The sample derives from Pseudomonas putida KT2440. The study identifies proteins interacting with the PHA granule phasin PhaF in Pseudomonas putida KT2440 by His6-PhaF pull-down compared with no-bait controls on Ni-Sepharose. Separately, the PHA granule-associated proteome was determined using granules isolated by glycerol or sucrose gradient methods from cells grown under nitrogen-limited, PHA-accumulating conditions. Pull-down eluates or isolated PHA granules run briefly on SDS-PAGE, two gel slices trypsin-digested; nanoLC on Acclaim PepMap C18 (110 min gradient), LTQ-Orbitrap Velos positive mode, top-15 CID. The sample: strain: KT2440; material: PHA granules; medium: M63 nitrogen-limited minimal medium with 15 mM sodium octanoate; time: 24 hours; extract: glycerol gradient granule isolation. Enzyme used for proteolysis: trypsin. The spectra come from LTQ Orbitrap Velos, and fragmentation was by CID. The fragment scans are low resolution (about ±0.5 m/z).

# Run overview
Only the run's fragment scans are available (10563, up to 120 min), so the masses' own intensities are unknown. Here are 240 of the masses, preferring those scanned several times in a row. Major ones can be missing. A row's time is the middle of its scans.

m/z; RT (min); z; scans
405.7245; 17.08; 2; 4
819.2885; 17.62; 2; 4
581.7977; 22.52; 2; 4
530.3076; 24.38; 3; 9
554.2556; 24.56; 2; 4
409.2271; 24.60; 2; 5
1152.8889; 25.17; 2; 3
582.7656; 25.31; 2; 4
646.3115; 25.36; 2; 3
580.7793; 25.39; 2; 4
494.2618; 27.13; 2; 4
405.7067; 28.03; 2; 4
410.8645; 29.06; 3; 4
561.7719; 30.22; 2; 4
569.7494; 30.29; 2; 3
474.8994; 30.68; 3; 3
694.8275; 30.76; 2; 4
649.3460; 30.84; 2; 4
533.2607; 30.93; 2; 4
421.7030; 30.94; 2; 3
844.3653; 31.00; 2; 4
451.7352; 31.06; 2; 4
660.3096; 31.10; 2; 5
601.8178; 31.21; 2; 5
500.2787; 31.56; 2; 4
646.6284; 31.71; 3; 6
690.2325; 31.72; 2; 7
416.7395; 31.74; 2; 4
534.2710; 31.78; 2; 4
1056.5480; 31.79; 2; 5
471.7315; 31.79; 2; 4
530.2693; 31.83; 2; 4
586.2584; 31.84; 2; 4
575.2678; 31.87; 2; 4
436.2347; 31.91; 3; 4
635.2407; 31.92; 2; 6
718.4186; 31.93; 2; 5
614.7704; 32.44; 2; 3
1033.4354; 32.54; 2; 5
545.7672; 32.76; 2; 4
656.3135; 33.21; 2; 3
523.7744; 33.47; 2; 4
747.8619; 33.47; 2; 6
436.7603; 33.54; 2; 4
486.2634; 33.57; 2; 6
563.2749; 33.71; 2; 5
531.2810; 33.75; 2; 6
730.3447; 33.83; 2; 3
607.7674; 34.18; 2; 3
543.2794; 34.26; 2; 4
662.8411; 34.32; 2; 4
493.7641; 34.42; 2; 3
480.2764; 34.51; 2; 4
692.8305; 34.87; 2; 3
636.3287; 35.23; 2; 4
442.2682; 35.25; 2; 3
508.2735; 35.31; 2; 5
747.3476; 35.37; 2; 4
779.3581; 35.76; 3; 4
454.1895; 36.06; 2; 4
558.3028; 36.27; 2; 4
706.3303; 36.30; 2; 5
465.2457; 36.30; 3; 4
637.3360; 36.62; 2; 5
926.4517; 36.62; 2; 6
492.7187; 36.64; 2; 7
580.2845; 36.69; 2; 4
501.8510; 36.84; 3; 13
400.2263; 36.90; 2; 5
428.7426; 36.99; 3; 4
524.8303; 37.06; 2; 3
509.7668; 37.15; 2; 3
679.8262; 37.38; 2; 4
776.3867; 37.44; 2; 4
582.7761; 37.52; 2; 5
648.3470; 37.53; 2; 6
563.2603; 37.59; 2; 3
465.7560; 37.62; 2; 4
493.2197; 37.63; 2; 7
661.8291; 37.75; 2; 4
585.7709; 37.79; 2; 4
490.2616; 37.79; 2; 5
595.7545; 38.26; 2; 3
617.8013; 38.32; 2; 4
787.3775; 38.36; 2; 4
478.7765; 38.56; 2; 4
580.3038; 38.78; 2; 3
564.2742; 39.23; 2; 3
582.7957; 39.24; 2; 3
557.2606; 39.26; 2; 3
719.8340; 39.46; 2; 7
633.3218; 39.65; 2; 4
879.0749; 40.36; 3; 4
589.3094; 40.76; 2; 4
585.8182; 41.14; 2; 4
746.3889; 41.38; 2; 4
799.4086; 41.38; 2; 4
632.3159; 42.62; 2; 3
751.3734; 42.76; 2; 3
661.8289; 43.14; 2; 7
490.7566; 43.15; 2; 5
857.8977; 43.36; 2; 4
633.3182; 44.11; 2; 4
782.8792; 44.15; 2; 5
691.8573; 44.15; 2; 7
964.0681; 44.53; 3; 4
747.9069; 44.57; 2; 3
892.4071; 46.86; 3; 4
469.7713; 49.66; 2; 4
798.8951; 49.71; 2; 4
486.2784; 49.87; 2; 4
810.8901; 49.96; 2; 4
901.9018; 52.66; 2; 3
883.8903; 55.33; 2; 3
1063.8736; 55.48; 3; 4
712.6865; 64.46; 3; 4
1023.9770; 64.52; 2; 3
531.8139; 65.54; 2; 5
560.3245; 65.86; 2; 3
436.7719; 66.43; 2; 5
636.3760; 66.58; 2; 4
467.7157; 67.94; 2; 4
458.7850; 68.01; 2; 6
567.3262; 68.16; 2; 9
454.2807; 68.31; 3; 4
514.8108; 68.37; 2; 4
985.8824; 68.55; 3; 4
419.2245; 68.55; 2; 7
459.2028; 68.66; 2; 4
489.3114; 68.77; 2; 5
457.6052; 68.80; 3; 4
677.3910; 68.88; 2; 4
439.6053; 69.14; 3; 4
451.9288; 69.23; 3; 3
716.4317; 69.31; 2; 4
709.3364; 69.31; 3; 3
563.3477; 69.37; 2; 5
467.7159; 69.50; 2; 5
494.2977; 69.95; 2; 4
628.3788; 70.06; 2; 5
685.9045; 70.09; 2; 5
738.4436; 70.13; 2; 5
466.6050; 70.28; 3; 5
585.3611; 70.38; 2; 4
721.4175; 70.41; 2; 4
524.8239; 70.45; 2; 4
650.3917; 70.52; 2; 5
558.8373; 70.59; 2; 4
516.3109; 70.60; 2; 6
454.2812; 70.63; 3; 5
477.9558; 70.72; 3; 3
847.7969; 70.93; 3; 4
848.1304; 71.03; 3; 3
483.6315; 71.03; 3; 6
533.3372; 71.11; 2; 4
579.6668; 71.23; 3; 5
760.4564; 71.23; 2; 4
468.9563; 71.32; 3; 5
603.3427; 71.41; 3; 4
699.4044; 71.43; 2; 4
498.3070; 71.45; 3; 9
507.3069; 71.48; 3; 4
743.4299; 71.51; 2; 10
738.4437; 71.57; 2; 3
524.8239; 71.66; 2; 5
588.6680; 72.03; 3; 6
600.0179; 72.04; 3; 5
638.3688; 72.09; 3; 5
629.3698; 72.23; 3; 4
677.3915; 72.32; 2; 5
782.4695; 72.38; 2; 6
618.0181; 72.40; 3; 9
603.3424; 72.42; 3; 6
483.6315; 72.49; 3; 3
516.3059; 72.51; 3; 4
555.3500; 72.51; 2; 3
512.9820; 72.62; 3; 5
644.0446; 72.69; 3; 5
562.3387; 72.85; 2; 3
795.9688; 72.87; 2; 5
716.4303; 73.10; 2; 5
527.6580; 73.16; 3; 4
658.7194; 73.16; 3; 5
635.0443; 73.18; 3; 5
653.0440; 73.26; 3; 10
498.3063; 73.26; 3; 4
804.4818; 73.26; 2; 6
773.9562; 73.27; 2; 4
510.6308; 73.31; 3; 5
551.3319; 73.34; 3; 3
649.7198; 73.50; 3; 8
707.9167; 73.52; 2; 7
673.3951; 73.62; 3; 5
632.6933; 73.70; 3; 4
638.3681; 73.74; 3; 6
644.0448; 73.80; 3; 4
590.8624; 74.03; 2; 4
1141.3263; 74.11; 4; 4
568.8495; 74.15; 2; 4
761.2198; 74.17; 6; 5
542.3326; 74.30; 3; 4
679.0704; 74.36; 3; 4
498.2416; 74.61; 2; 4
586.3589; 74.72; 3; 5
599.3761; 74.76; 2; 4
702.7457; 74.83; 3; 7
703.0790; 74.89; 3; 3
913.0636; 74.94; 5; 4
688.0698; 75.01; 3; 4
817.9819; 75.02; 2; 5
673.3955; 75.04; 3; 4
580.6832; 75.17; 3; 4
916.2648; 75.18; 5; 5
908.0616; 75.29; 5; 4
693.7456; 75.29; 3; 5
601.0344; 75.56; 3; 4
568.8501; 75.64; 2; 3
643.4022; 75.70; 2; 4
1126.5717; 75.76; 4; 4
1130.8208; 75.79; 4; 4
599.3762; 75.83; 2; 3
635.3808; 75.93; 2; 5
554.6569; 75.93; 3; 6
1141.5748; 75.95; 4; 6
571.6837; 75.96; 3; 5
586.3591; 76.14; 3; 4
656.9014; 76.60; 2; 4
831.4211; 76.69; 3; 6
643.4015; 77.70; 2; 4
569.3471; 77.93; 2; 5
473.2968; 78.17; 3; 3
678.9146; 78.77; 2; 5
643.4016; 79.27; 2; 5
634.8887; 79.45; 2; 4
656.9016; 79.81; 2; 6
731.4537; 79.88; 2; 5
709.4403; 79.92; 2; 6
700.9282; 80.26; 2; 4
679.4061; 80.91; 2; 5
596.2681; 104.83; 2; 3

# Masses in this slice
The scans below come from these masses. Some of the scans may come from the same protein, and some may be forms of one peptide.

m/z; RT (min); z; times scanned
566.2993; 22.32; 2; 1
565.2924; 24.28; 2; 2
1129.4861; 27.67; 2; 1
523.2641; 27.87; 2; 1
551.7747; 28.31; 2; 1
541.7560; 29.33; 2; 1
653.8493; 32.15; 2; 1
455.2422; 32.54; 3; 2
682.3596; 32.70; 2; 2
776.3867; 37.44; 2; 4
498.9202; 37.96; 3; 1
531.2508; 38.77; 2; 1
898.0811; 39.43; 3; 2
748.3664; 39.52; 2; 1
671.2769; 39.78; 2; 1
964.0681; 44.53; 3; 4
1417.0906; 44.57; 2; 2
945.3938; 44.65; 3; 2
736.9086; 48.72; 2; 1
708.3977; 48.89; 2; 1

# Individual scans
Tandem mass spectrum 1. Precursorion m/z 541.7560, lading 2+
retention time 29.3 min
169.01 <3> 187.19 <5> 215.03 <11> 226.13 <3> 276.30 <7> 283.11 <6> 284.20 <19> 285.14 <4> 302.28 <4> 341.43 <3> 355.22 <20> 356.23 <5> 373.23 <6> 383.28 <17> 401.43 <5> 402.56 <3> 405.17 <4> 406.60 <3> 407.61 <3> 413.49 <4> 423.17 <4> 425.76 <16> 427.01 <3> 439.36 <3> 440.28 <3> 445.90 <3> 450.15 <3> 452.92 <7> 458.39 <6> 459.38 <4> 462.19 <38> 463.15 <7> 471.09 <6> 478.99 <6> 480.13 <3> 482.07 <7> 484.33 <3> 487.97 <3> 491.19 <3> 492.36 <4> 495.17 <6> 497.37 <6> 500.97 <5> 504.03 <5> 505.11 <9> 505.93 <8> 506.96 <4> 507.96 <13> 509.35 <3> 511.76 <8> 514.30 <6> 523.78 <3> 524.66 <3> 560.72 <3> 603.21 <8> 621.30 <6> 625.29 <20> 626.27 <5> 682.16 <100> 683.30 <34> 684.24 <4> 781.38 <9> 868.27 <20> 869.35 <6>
Assigned peaks:
| m/z | ion |
|---|---|
| 276.30 | y2 +TR |
| 405.17 | y3 +E |
| 462.19 | y4 +G |
| 625.29 | y5 +Y |
| 682.16 | y6 +G |
| 781.38 | y7 +V |
| 868.27 | y8 +S |
| 215.03 | b2 +VD |
| 621.30 | b6 |
| 425.76 | y8-H2O 2+ |
| 284.20 | b3-H2O |
| 383.28 | b4-H2O |
| 603.21 | b6-H2O |
| 187.19 | a2 |
| 373.23 | a4 |
| 463.15 | y4 13C |
| 626.27 | y5 13C |
| 683.30 | y6 13C |
| 869.35 | y8 13C |
Best candidate: VDSVGYGETR
Estimated confidence: very high, 99%
Source protein: Outer membrane porin F (oprF, Q88L46)

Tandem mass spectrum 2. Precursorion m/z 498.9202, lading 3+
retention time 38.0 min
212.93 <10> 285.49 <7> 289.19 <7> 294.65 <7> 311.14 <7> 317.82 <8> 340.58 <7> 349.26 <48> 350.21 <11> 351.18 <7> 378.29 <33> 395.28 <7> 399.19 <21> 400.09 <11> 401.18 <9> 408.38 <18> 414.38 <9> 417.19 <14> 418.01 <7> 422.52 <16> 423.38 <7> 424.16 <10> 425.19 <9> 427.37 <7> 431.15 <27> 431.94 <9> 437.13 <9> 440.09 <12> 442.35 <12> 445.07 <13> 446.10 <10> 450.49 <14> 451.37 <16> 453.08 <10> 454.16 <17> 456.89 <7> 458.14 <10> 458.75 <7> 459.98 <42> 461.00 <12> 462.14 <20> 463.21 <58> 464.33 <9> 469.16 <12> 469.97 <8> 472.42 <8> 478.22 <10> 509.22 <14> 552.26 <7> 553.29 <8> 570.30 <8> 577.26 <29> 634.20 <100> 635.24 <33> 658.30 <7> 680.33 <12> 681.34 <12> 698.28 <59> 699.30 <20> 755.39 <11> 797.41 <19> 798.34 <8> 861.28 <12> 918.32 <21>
Assigned peaks:
| m/z | ion |
|---|---|
| 349.26 | y3 +SSR |
| 478.22 | y4 +E |
| 577.26 | y5 +V |
| 289.19 | y5 2+ |
| 317.82 | y6 2+ +G |
| 797.41 | y7 +Y |
| 399.19 | y7 2+ |
| 463.21 | y8 2+ +Q |
| 442.35 | b4 |
| 570.30 | b5 +Q |
| 698.28 | b6 +Q |
| 861.28 | b7 +Y |
| 431.15 | b7 2+ |
| 918.32 | b8 +G |
| 459.98 | b8 2+ |
| 509.22 | b9 2+ +V |
| 424.16 | b4-H2O |
| 552.26 | b5-H2O |
| 553.29 | b5-NH3 |
| 340.58 | b6-H2O 2+ |
| 634.20 | y6 or y11 2+ |
| 350.21 | y3 13C |
| 699.30 | b6 13C |
| 798.34 | y7 13C |
Best candidate: QVLTQQYGVESSR
Estimated confidence: very high, 99%
Source protein: Outer membrane porin F (oprF, Q88L46)

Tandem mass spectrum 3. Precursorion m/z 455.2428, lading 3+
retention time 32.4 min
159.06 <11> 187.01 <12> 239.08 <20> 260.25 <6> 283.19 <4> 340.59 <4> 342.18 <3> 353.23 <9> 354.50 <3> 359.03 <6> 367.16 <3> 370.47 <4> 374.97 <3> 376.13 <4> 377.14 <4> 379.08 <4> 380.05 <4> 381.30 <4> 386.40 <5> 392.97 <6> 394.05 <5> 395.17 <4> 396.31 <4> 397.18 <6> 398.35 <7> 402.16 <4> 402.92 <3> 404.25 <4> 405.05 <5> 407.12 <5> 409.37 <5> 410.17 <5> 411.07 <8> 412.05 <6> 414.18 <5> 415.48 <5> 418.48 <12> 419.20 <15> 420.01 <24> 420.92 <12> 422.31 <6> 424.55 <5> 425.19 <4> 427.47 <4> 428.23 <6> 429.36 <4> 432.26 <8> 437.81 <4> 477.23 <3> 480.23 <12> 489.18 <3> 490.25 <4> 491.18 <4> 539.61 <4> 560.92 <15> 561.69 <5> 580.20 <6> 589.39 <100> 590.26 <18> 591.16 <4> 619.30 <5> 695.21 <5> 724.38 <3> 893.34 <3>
Assigned peaks:
| m/z | ion |
|---|---|
| 260.25 | y2 +IK |
| 432.26 | y3 +D(cam) |
| 489.18 | y4 +G |
| 589.39 | y10 2+ |
| 187.01 | b2 +SV |
| 418.48 | y7-H2O 2+ |
| 396.31 | b4-H2O |
| 159.06 | a2 |
Best candidate: SVVKPNSYGD(cam)IK
Estimated confidence: low, 55%
Runners-up: SVVK(cam)PNSYGDIK (very low, 10%)
The site of the modification is ambiguous.
Source protein: Outer membrane porin F (oprF, Q88L46), if the peptide is right

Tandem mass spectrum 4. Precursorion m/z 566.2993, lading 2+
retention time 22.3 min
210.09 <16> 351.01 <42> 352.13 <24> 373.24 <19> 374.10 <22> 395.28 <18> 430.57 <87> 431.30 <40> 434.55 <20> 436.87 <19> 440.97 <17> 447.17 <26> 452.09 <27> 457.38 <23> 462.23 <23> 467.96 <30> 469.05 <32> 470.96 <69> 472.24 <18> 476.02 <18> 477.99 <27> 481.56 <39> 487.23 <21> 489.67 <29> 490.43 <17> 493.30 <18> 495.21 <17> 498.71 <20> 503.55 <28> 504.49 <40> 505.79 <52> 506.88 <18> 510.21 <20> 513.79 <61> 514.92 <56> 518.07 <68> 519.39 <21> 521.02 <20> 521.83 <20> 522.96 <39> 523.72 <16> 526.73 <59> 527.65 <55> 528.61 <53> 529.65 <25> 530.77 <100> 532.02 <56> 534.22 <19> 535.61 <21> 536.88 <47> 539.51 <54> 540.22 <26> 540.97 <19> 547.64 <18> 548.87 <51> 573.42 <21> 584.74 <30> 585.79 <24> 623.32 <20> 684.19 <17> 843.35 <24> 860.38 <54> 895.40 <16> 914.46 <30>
Assigned peaks:
| m/z | ion |
|---|---|
| 431.30 | y5 |
| 373.24 | y8 2+ +ADK |
| 860.38 | y9 +D |
| 487.23 | y10 2+ +L |
| 573.42 | b6 |
| 843.35 | b9 +KAA |
| 914.46 | b10 +A |
Best candidate: GTLDADKAAAAK
Estimated confidence: low, 60%
Runners-up: AAEAKKADEAK (very low, 10%)
More than one peptide fits the precursor and some of the fragments.
Source protein: 3-hydroxybutyryl-CoA dehydrogenase (hbd, Q88GG9), if the peptide is right

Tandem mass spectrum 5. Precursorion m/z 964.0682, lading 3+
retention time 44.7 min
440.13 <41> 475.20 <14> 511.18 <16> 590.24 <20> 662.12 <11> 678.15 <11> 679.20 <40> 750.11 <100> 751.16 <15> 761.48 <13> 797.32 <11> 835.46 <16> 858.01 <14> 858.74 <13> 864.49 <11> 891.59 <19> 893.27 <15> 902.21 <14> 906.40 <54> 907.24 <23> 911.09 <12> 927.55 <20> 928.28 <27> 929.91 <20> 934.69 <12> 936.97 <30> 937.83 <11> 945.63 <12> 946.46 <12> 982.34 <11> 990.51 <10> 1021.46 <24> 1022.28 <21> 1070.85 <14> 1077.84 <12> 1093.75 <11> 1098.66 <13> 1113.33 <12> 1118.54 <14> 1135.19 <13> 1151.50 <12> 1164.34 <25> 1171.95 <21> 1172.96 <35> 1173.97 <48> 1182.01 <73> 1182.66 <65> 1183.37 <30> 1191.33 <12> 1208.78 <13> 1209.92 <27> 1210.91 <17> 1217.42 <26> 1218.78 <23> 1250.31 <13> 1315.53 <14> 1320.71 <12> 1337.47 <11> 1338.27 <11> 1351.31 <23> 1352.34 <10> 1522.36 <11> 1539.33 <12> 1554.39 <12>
Assigned peaks: no ion series assigned
Best candidate: unidentified

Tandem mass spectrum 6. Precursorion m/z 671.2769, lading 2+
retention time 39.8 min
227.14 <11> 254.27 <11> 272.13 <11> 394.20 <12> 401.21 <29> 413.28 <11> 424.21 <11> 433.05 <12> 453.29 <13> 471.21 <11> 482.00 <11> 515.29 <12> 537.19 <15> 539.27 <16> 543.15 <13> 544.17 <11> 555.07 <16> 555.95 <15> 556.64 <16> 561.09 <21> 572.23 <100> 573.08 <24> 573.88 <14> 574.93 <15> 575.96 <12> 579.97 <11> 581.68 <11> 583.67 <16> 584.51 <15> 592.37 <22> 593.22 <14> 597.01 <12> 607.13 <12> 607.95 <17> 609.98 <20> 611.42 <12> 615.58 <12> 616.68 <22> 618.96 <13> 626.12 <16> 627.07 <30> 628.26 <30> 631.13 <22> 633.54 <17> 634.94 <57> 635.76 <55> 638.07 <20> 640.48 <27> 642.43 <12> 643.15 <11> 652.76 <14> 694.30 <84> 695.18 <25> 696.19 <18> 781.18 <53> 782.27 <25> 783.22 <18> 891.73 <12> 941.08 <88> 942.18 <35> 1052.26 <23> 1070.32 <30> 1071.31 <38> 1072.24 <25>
Assigned peaks:
| m/z | ion |
|---|---|
| 597.01 | y4 |
| 694.30 | y5 +P |
| 781.18 | y6 +S |
| 941.08 | y7 +C(cam) |
| 471.21 | y7 2+ |
| 1070.32 | y8 +E |
| 592.37 | y9 2+ +I |
| 272.13 | b3 +TGI |
| 401.21 | b4 +E |
| 561.09 | b5 +C(cam) |
| 1052.26 | b9 |
| 543.15 | b5-H2O |
| 695.18 | y5 13C |
| 782.27 | y6 13C |
| 942.18 | y7 13C |
Best candidate: TGIEC(cam)SPC(cam)FDR
Estimated confidence: very high, 99%
Source protein: lipopolysaccharide heptosyltransferase II (waaF, Q88QZ3)

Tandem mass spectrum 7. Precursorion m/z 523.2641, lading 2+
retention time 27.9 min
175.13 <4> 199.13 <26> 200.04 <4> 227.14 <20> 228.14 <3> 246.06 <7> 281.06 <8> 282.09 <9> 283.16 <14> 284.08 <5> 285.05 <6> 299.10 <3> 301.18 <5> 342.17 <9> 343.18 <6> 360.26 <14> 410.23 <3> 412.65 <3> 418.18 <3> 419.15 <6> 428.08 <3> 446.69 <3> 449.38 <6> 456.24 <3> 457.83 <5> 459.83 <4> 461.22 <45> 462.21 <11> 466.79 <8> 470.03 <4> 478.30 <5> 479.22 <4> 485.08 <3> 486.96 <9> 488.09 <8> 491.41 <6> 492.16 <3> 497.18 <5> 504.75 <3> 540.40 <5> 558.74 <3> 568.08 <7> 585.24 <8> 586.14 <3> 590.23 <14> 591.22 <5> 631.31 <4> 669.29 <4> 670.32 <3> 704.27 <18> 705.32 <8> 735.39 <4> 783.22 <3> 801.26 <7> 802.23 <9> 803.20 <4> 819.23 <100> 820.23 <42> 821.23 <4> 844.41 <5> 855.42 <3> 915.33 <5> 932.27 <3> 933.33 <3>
Assigned peaks:
| m/z | ion |
|---|---|
| 175.13 | y1 +R |
| 246.06 | y2 +A |
| 360.26 | y3 +N |
| 461.22 | y4 +T |
| 590.23 | y5 +E |
| 704.27 | y6 +N |
| 819.23 | y7 +D |
| 466.79 | y8 2+ +L |
| 227.14 | b2 +LL |
| 342.17 | b3 +D |
| 456.24 | b4 +N |
| 585.24 | b5 +E |
| 801.26 | y7-H2O |
| 802.23 | y7-NH3 |
| 915.33 | y8-NH3 |
| 669.29 | b6-NH3 |
| 783.22 | b7-NH3 |
| 199.13 | a2 |
| 462.21 | y4 13C |
| 586.14 | b5 13C |
| 591.22 | y5 13C |
| 705.32 | y6 13C |
| 803.20 | y7-NH3 13C |
| 820.23 | y7 13C |
Best candidate: LLDNETNAR
Estimated confidence: very high, 99%
Source protein: Transporter (yjiY, Q88E27)

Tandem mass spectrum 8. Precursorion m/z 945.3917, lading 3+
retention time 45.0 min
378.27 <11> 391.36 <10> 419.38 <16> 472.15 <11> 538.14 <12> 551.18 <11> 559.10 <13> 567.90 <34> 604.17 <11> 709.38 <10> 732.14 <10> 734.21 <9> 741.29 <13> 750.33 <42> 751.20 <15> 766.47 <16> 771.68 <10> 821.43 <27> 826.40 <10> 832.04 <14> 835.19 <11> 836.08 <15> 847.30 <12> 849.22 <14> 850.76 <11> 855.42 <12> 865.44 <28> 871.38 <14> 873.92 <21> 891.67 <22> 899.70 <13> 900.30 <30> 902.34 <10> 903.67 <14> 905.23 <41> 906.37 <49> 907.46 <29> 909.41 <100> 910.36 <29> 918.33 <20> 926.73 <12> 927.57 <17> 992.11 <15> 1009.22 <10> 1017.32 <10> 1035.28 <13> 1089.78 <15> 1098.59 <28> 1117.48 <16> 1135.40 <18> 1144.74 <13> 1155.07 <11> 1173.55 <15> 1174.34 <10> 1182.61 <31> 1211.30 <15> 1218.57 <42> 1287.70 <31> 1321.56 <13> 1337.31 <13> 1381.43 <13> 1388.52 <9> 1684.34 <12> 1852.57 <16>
Assigned peaks:
| m/z | ion |
|---|---|
| 750.33 | y6 |
| 849.22 | y7 +V |
| 850.76 | y15 2+ |
| 900.30 | y16 2+ +V |
| 1098.59 | y20 2+ |
| 1182.61 | y22 2+ +PA |
| 835.19 | b9 |
| 1035.28 | b11 +AE |
| 1381.43 | b14 +VC(cam)S |
| 1173.55 | y22-H2O 2+ |
| 551.18 | b6-NH3 |
| 1117.48 | b12-NH3 |
| 567.90 | b12 2+ or b6 |
| 906.37 | y8 or b10 |
| 751.20 | y6 13C |
Best candidate: QAEAAPAPVAEVC(cam)SDSDN(deam)DGVC(cam)DNVDK
Estimated confidence: low, 60%
Source protein: Outer membrane porin F (oprF, Q88L46), if the peptide is right

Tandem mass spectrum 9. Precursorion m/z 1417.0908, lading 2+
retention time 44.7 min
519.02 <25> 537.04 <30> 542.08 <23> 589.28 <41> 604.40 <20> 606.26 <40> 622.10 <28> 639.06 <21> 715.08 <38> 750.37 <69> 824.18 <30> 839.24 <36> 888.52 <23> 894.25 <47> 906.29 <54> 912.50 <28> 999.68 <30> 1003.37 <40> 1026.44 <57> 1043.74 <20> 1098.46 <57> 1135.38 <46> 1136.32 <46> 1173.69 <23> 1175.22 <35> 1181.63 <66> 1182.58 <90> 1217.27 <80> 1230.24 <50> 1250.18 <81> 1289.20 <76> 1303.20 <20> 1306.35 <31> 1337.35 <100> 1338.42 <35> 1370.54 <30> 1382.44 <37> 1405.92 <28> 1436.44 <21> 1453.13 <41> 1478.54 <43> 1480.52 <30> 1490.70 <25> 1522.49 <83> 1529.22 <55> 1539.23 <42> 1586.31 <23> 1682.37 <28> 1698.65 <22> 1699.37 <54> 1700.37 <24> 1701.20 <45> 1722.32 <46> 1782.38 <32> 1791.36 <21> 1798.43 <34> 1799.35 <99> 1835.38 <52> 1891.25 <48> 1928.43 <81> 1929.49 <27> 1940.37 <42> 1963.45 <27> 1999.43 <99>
Assigned peaks:
| m/z | ion |
|---|---|
| 750.37 | y6 |
| 1135.38 | y10 |
| 1250.18 | y11 +D |
| 1337.35 | y12 +S |
| 1539.23 | y14 +SD |
| 1699.37 | y15 +C(cam) |
| 1798.43 | y16 +V |
| 999.68 | y18 2+ +AE |
| 1217.27 | y23 2+ |
| 639.06 | b7 |
| 1698.65 | b17 |
| 1682.37 | y15-NH3 |
| 622.10 | b7-NH3 |
| 1478.54 | b15-H2O |
| 906.29 | y8 or b10 |
| 1338.42 | y12 13C |
| 1700.37 | y15 13C |
Best candidate: QAEAAPAPVAEVC(cam)SDSDNDGVC(cam)DNVDK
Estimated confidence: high, 90%
Source protein: Outer membrane porin F (oprF, Q88L46)

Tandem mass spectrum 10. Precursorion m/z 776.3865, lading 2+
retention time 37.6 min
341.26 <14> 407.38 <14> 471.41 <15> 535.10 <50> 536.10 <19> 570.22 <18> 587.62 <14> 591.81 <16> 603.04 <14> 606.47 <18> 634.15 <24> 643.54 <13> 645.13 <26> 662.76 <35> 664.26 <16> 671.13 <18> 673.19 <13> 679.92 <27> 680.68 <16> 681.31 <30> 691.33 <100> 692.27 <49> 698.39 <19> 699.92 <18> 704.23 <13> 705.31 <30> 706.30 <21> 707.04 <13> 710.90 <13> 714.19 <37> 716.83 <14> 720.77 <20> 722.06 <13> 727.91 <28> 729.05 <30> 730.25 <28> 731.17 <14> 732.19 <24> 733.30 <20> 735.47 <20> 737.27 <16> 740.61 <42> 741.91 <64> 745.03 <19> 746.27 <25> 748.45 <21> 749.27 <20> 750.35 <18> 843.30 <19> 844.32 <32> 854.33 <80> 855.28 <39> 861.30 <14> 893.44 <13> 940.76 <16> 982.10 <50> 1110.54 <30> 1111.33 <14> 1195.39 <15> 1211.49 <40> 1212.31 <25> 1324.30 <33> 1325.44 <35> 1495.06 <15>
Compared with scan 2, this peptide measures about 57.02 Da heavier. Recurring here: that scan's b5, b6 and b7. Shifted by that mass: that scan's y4 to 535.10, y5 to 634.15, y7 to 854.33.
Assigned peaks:
| m/z | ion |
|---|---|
| 535.10 | y4 |
| 634.15 | y5 +V |
| 691.33 | y6 +G |
| 854.33 | y7 +Y |
| 982.10 | y8 +Q |
| 1110.54 | y9 +Q |
| 1211.49 | y10 +T |
| 606.47 | y10 2+ |
| 1324.30 | y11 +L |
| 662.76 | y11 2+ |
| 341.26 | b3 +QVL |
| 570.22 | b5 +TQ |
| 698.39 | b6 +Q |
| 861.30 | b7 +Y |
| 673.19 | y6-H2O |
| 681.31 | b6-NH3 |
| 843.30 | b7-H2O |
| 844.32 | b7-NH3 |
| 536.10 | y4 13C |
| 692.27 | y6 13C |
| 855.28 | y7 13C |
| 1212.31 | y10 13C |
Best candidate: QVLTQQYGVE(cam)SSR
Estimated confidence: moderate, 70%
Source protein: Outer membrane porin F (oprF, Q88L46), if the peptide is right

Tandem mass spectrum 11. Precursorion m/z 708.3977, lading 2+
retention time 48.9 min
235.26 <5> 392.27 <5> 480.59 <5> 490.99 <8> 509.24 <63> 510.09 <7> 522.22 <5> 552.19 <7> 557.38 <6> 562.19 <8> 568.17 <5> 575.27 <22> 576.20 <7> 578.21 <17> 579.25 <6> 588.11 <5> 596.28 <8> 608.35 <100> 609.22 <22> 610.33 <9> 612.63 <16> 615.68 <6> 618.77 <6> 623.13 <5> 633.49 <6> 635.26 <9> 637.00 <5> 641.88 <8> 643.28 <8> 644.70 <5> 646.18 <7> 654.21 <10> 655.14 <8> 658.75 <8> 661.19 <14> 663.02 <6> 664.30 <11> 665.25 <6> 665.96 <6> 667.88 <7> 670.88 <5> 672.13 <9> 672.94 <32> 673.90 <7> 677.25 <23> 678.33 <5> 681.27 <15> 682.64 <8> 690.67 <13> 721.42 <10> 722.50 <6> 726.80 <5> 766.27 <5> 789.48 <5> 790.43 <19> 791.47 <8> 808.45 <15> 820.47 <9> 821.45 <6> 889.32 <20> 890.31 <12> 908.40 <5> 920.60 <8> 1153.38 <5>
Assigned peaks:
| m/z | ion |
|---|---|
| 509.24 | y4 |
| 608.35 | y5 +V |
| 721.42 | y6 +L |
| 820.47 | y7 +V |
| 596.28 | b6 |
| 808.45 | b8 +VL |
| 790.43 | b8-H2O |
| 510.09 | y4 13C |
| 609.22 | y5 13C |
| 821.45 | y7 13C |
Best candidate: SLPAQVVLVPHQQ
Estimated confidence: very high, 99%
Source protein: Lipoprotein (PP_0116, Q88RL3)

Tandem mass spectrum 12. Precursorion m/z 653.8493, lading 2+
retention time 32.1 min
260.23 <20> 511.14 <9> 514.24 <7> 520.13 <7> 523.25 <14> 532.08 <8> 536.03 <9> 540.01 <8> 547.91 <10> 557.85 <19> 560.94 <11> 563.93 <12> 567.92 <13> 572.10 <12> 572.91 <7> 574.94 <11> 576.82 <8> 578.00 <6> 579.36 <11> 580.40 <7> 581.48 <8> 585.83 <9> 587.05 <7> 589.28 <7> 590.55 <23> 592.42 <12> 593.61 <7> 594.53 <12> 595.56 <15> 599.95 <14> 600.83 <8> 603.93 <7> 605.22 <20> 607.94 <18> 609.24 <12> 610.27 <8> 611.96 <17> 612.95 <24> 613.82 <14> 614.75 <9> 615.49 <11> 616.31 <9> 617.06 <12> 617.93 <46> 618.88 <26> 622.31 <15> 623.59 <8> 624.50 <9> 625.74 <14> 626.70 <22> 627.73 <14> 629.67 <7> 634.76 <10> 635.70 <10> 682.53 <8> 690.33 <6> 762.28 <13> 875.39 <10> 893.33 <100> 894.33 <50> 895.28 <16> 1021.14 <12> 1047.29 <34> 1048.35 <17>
Assigned peaks:
| m/z | ion |
|---|---|
| 260.23 | y2 +IK |
| 682.53 | y6 |
| 893.33 | y8 +PN |
| 560.94 | y10 2+ +VK |
| 875.39 | b8 |
| 1047.29 | b10 +GD |
| 511.14 | b5 or y9 2+ |
| 894.33 | y8 13C |
| 1048.35 | b10 13C |
Best candidate: SVVKPNSYGDIK
Estimated confidence: very high, 99%
Source protein: Outer membrane porin F (oprF, Q88L46)

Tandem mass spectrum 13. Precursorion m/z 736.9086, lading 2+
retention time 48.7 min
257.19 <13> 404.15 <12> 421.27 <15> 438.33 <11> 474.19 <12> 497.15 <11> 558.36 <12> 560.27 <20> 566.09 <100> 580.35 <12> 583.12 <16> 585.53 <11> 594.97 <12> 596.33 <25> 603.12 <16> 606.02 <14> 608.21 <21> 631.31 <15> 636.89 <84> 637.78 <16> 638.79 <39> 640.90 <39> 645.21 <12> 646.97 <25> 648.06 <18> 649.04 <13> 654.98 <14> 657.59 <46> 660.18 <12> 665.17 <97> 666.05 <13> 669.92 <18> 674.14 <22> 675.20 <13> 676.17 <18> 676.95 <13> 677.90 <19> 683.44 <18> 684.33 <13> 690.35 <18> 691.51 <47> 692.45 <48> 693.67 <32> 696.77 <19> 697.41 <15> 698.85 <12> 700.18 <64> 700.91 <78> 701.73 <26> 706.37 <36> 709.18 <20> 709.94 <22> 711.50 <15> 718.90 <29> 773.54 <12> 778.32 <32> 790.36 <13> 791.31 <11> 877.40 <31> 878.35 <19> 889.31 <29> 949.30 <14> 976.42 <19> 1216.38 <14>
Against scan 11, the neutral mass is about 57.02 Da heavier. Shared peaks include that scan's b6. Shifted by that mass: that scan's y4 to 566.09, y5 to 665.17, y6 to 778.32, y7 to 877.40.
Assigned peaks:
| m/z | ion |
|---|---|
| 566.09 | y4 |
| 665.17 | y5 +V |
| 778.32 | y6 +L |
| 877.40 | y7 +V |
| 976.42 | y8 +V |
| 636.89 | y11 2+ +PAQ |
| 497.15 | b5 |
| 596.33 | b6 +V |
| 790.36 | b8-H2O |
| 666.05 | y5 13C |
| 878.35 | y7 13C |
Best candidate: SLPAQVVLVPH(cam)QQ
Estimated confidence: moderate, 70%
Source protein: Lipoprotein (PP_0116, Q88RL3), if the peptide is right

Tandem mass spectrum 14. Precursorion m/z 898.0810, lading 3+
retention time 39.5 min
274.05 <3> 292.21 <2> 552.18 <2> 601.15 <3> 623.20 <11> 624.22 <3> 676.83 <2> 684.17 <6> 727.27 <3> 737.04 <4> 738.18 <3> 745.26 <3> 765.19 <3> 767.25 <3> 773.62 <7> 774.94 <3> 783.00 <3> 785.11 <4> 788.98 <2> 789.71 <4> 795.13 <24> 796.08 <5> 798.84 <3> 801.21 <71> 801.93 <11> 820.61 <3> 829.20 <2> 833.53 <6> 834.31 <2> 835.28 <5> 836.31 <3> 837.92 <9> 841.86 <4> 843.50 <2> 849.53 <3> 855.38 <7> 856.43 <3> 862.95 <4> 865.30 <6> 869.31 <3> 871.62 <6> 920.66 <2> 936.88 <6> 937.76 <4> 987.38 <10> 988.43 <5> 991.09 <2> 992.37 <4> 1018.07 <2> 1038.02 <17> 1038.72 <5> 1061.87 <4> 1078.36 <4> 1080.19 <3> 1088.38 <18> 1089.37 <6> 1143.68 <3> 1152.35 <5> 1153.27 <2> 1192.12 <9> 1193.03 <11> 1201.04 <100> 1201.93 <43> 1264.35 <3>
Assigned peaks:
| m/z | ion |
|---|---|
| 552.18 | y4 |
| 623.20 | y5 +A |
| 835.28 | y7 +PD |
| 837.92 | y15 2+ |
| 987.38 | y18 2+ +TVV |
| 1038.02 | y19 2+ +T |
| 1088.38 | y20 2+ +T |
| 1201.04 | y22 2+ +PQ |
| 801.21 | y22 3+ |
| 292.21 | b2 +QY |
| 1192.12 | y22-H2O 2+ |
| 795.13 | y22-H2O 3+ |
| 624.22 | y5 13C |
| 836.31 | y7 13C |
Best candidate: QYPQTTTVVEGH(cam)TDSVGPDAYNQK
Estimated confidence: low, 45%
Runners-up: QYPQTTTVVEGHTD(cam)SVGPDAYNQK (very low, 15%); QYPQTTTVVE(cam)GHTDSVGPDAYNQK (very low, 10%)
The site of the modification is ambiguous.
Source protein: Outer membrane porin F (oprF, Q88L46), if the peptide is right

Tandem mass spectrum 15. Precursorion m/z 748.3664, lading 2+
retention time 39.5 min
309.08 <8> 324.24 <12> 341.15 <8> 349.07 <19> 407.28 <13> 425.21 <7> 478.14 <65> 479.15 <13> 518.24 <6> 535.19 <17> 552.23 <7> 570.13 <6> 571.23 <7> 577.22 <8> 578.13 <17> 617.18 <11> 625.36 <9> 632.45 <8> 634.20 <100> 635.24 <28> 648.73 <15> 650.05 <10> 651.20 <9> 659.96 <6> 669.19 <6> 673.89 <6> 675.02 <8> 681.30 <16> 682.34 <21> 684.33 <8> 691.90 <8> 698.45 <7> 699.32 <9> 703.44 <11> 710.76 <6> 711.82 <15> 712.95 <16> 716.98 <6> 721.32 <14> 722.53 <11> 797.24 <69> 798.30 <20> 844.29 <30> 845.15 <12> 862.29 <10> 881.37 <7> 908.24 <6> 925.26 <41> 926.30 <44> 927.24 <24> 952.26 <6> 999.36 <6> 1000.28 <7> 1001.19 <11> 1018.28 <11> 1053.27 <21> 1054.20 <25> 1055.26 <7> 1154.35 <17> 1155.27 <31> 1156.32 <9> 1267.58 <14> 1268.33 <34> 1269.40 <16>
Compared with scan 2, the neutral mass is about 0.98 Da heavier. Shared peaks include that scan's b5, y3, y4, y5 and y7.
Assigned peaks:
| m/z | ion |
|---|---|
| 349.07 | y3 +SSR |
| 478.14 | y4 +E |
| 577.22 | y5 +V |
| 634.20 | y6 +G |
| 797.24 | y7 +Y |
| 926.30 | y8 +Q(deam) |
| 1155.27 | y10 +TQ |
| 578.13 | y10 2+ |
| 1268.33 | y11 +L |
| 684.33 | y12 2+ +V |
| 341.15 | b3 +QVL |
| 570.13 | b5 +TQ |
| 699.32 | b6 +Q(deam) |
| 862.29 | b7 +Y |
| 1018.28 | b9 +GV |
| 617.18 | y6-NH3 |
| 908.24 | y8-H2O |
| 425.21 | b4-NH3 |
| 552.23 | b5-H2O |
| 681.30 | b6-H2O |
| 844.29 | b7-H2O |
| 1000.28 | b9-H2O |
| 479.15 | y4 13C |
| 635.24 | y6 13C |
| 798.30 | y7 13C |
| 845.15 | b7-H2O 13C |
| 927.24 | y8 13C |
| 1156.32 | y10 13C |
| 1269.40 | y11 13C |
Best candidate: QVLTQQ(deam)YGVESSR
Estimated confidence: moderate, 75%
Runners-up: QVLTQ(deam)QYGVESSR (very low, 20%)
The site of the modification is ambiguous.
Source protein: Outer membrane porin F (oprF, Q88L46)

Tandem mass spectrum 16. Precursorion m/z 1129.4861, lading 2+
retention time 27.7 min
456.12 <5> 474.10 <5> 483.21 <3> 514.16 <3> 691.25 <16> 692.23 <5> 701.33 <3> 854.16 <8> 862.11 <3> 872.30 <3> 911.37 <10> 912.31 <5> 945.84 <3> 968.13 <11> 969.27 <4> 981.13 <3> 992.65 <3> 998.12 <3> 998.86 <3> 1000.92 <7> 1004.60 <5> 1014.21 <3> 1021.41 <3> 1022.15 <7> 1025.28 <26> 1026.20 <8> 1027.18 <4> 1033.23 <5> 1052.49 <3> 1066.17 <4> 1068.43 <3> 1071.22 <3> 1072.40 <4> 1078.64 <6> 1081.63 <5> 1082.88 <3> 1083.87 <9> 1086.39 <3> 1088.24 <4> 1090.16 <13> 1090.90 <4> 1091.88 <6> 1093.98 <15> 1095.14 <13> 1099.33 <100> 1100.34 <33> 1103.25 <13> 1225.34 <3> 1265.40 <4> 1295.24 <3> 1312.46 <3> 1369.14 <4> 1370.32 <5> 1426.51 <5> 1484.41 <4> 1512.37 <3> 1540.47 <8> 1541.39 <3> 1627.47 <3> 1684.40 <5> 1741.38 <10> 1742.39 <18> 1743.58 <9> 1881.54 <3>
Assigned peaks: no ion series assigned
Best candidate: unassigned

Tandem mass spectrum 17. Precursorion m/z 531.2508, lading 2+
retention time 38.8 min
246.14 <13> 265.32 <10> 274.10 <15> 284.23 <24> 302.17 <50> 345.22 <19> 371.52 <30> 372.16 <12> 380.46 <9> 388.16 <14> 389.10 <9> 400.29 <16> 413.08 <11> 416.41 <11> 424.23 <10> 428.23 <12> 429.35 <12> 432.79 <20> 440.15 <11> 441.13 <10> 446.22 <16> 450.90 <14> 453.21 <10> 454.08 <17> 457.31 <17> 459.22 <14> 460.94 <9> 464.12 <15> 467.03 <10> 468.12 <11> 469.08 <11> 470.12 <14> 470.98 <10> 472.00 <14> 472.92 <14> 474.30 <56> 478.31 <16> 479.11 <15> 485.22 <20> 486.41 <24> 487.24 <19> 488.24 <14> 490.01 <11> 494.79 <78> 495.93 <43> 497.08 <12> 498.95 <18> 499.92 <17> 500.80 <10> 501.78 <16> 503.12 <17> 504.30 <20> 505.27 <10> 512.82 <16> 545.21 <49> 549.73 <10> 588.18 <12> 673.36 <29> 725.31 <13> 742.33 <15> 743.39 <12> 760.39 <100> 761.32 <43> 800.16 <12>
Assigned peaks:
| m/z | ion |
|---|---|
| 246.14 | y2 +AR |
| 345.22 | y3 +V |
| 474.30 | y4 +E |
| 545.21 | y5 +A |
| 673.36 | y6 +Q |
| 760.39 | y7 +S |
| 302.17 | b2 +DW |
| 389.10 | b3 +S |
| 588.18 | b5 +QA |
| 742.33 | y7-H2O |
| 274.10 | a2 |
| 761.32 | y7 13C |
Best candidate: DWSQAEVAR
Estimated confidence: very high, 99%
Source protein: Transcriptional regulator, Cro/CI family (PP_0852, Q88PJ8)

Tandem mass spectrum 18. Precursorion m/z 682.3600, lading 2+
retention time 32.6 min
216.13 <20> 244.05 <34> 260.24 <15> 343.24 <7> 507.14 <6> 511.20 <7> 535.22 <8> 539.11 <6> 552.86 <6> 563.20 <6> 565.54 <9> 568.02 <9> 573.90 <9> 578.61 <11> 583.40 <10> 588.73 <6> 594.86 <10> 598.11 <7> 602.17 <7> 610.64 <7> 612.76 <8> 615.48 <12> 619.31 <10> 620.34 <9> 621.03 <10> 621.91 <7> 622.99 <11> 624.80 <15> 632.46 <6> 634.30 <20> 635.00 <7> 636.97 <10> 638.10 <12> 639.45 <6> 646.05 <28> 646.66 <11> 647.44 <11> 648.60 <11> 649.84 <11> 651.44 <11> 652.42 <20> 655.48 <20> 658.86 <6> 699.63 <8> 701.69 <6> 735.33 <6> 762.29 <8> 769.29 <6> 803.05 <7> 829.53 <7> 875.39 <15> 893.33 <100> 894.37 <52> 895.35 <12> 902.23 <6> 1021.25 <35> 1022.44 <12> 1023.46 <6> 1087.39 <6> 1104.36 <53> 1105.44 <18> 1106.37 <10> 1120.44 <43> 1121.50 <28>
Compared with scan 12, this peptide measures about 57.02 Da heavier. Recurring here: scan 12's y2 and y8. Moved by the same mass: scan 12's b10 to 1104.36.
Assigned peaks:
| m/z | ion |
|---|---|
| 260.24 | y2 +IK |
| 893.33 | y8 |
| 1021.25 | y9 +K |
| 511.20 | y9 2+ |
| 1120.44 | y10 +V |
| 244.05 | b2 +(cam)-SV |
| 343.24 | b3 +V |
| 568.02 | b5 +KP |
| 769.29 | b7 +NS |
| 1104.36 | b10 +YGD |
| 875.39 | y8-H2O |
| 1087.39 | b10-NH3 |
| 216.13 | a2 |
| 894.37 | y8 13C |
| 1022.44 | y9 13C |
| 1105.44 | b10 13C |
| 1121.50 | y10 13C |
Best candidate: (cam)-SVVKPNSYGDIK
Estimated confidence: moderate, 80%
Source protein: Outer membrane porin F (oprF, Q88L46), if the peptide is right

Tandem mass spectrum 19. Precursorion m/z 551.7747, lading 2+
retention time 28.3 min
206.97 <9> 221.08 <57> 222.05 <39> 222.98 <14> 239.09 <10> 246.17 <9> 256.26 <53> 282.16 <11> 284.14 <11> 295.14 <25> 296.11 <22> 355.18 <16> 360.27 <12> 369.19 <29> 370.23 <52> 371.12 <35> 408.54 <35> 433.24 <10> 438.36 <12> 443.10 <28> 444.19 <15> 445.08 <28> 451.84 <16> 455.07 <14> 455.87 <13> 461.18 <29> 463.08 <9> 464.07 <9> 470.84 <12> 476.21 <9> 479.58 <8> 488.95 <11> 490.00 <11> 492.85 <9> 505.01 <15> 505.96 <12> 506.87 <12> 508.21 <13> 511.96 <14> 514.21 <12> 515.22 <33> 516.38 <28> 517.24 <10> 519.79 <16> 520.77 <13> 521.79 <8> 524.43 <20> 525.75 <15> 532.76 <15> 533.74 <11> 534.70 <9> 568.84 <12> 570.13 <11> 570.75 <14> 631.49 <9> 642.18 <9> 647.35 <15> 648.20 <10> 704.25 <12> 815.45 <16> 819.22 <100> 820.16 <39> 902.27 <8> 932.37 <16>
Assigned peaks: no ion series assigned
Best candidate: none found

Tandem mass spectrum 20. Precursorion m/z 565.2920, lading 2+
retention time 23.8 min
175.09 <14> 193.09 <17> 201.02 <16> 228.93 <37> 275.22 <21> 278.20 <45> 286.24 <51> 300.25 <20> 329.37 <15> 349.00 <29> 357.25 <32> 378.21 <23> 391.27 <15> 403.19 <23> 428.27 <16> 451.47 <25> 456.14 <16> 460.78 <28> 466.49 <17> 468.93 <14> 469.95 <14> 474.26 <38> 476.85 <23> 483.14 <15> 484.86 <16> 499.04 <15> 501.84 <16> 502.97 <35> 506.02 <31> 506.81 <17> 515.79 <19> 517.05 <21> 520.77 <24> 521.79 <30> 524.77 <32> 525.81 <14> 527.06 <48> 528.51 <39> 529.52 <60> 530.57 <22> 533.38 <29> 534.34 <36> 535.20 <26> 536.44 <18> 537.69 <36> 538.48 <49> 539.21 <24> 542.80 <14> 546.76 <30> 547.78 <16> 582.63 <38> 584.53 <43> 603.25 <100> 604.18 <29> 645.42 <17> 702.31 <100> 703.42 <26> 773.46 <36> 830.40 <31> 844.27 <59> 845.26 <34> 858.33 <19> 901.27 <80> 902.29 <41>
Assigned peaks: no ion series assigned
Best candidate: unidentified

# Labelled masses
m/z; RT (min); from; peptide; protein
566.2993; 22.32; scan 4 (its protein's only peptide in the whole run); GTLDADKAAAAK (uncertain); hbd, if the peptide is right (rests on one peptide)
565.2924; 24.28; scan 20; unknown; -
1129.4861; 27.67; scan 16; unknown; -
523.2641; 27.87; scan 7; LLDNETNAR; yjiY
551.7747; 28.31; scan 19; unknown; -
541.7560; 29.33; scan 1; VDSVGYGETR; oprF
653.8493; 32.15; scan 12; SVVKPNSYGDIK; oprF
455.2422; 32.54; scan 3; SVVKPNSYGD(cam)IK (uncertain); oprF, if the peptide is right
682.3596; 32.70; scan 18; (cam)-SVVKPNSYGDIK (uncertain); oprF, if the peptide is right
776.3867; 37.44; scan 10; QVLTQQYGVE(cam)SSR (uncertain); oprF, if the peptide is right
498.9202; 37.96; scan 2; QVLTQQYGVESSR; oprF
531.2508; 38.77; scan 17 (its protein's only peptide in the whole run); DWSQAEVAR; Transcriptional regulator, Cro/CI family (Q88PJ8) (rests on one peptide)
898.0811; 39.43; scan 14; QYPQTTTVVEGH(cam)TDSVGPDAYNQK (only a guess); oprF, if the peptide is right
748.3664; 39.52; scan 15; QVLTQQ(deam)YGVESSR (site uncertain); oprF
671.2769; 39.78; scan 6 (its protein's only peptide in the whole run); TGIEC(cam)SPC(cam)FDR; waaF (rests on one peptide)
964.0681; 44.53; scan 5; unknown; -
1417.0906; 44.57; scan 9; QAEAAPAPVAEVC(cam)SDSDNDGVC(cam)DNVDK; oprF
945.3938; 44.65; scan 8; QAEAAPAPVAEVC(cam)SDSDN(deam)DGVC(cam)DNVDK (uncertain); oprF, if the peptide is right
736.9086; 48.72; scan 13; SLPAQVVLVPH(cam)QQ (uncertain); Lipoprotein (Q88RL3), if the peptide is right
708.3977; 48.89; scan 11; SLPAQVVLVPHQQ; Lipoprotein (Q88RL3)

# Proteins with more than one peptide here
- Scans 1, 2, 9, 12 and 15: 4 peptides of Outer membrane porin F (oprF, Q88L46). These scans cover residues 182-208, 243-254 and 296-318 of its 344 residues. Scans 3, 8, 10, 14 and 18 may belong here too.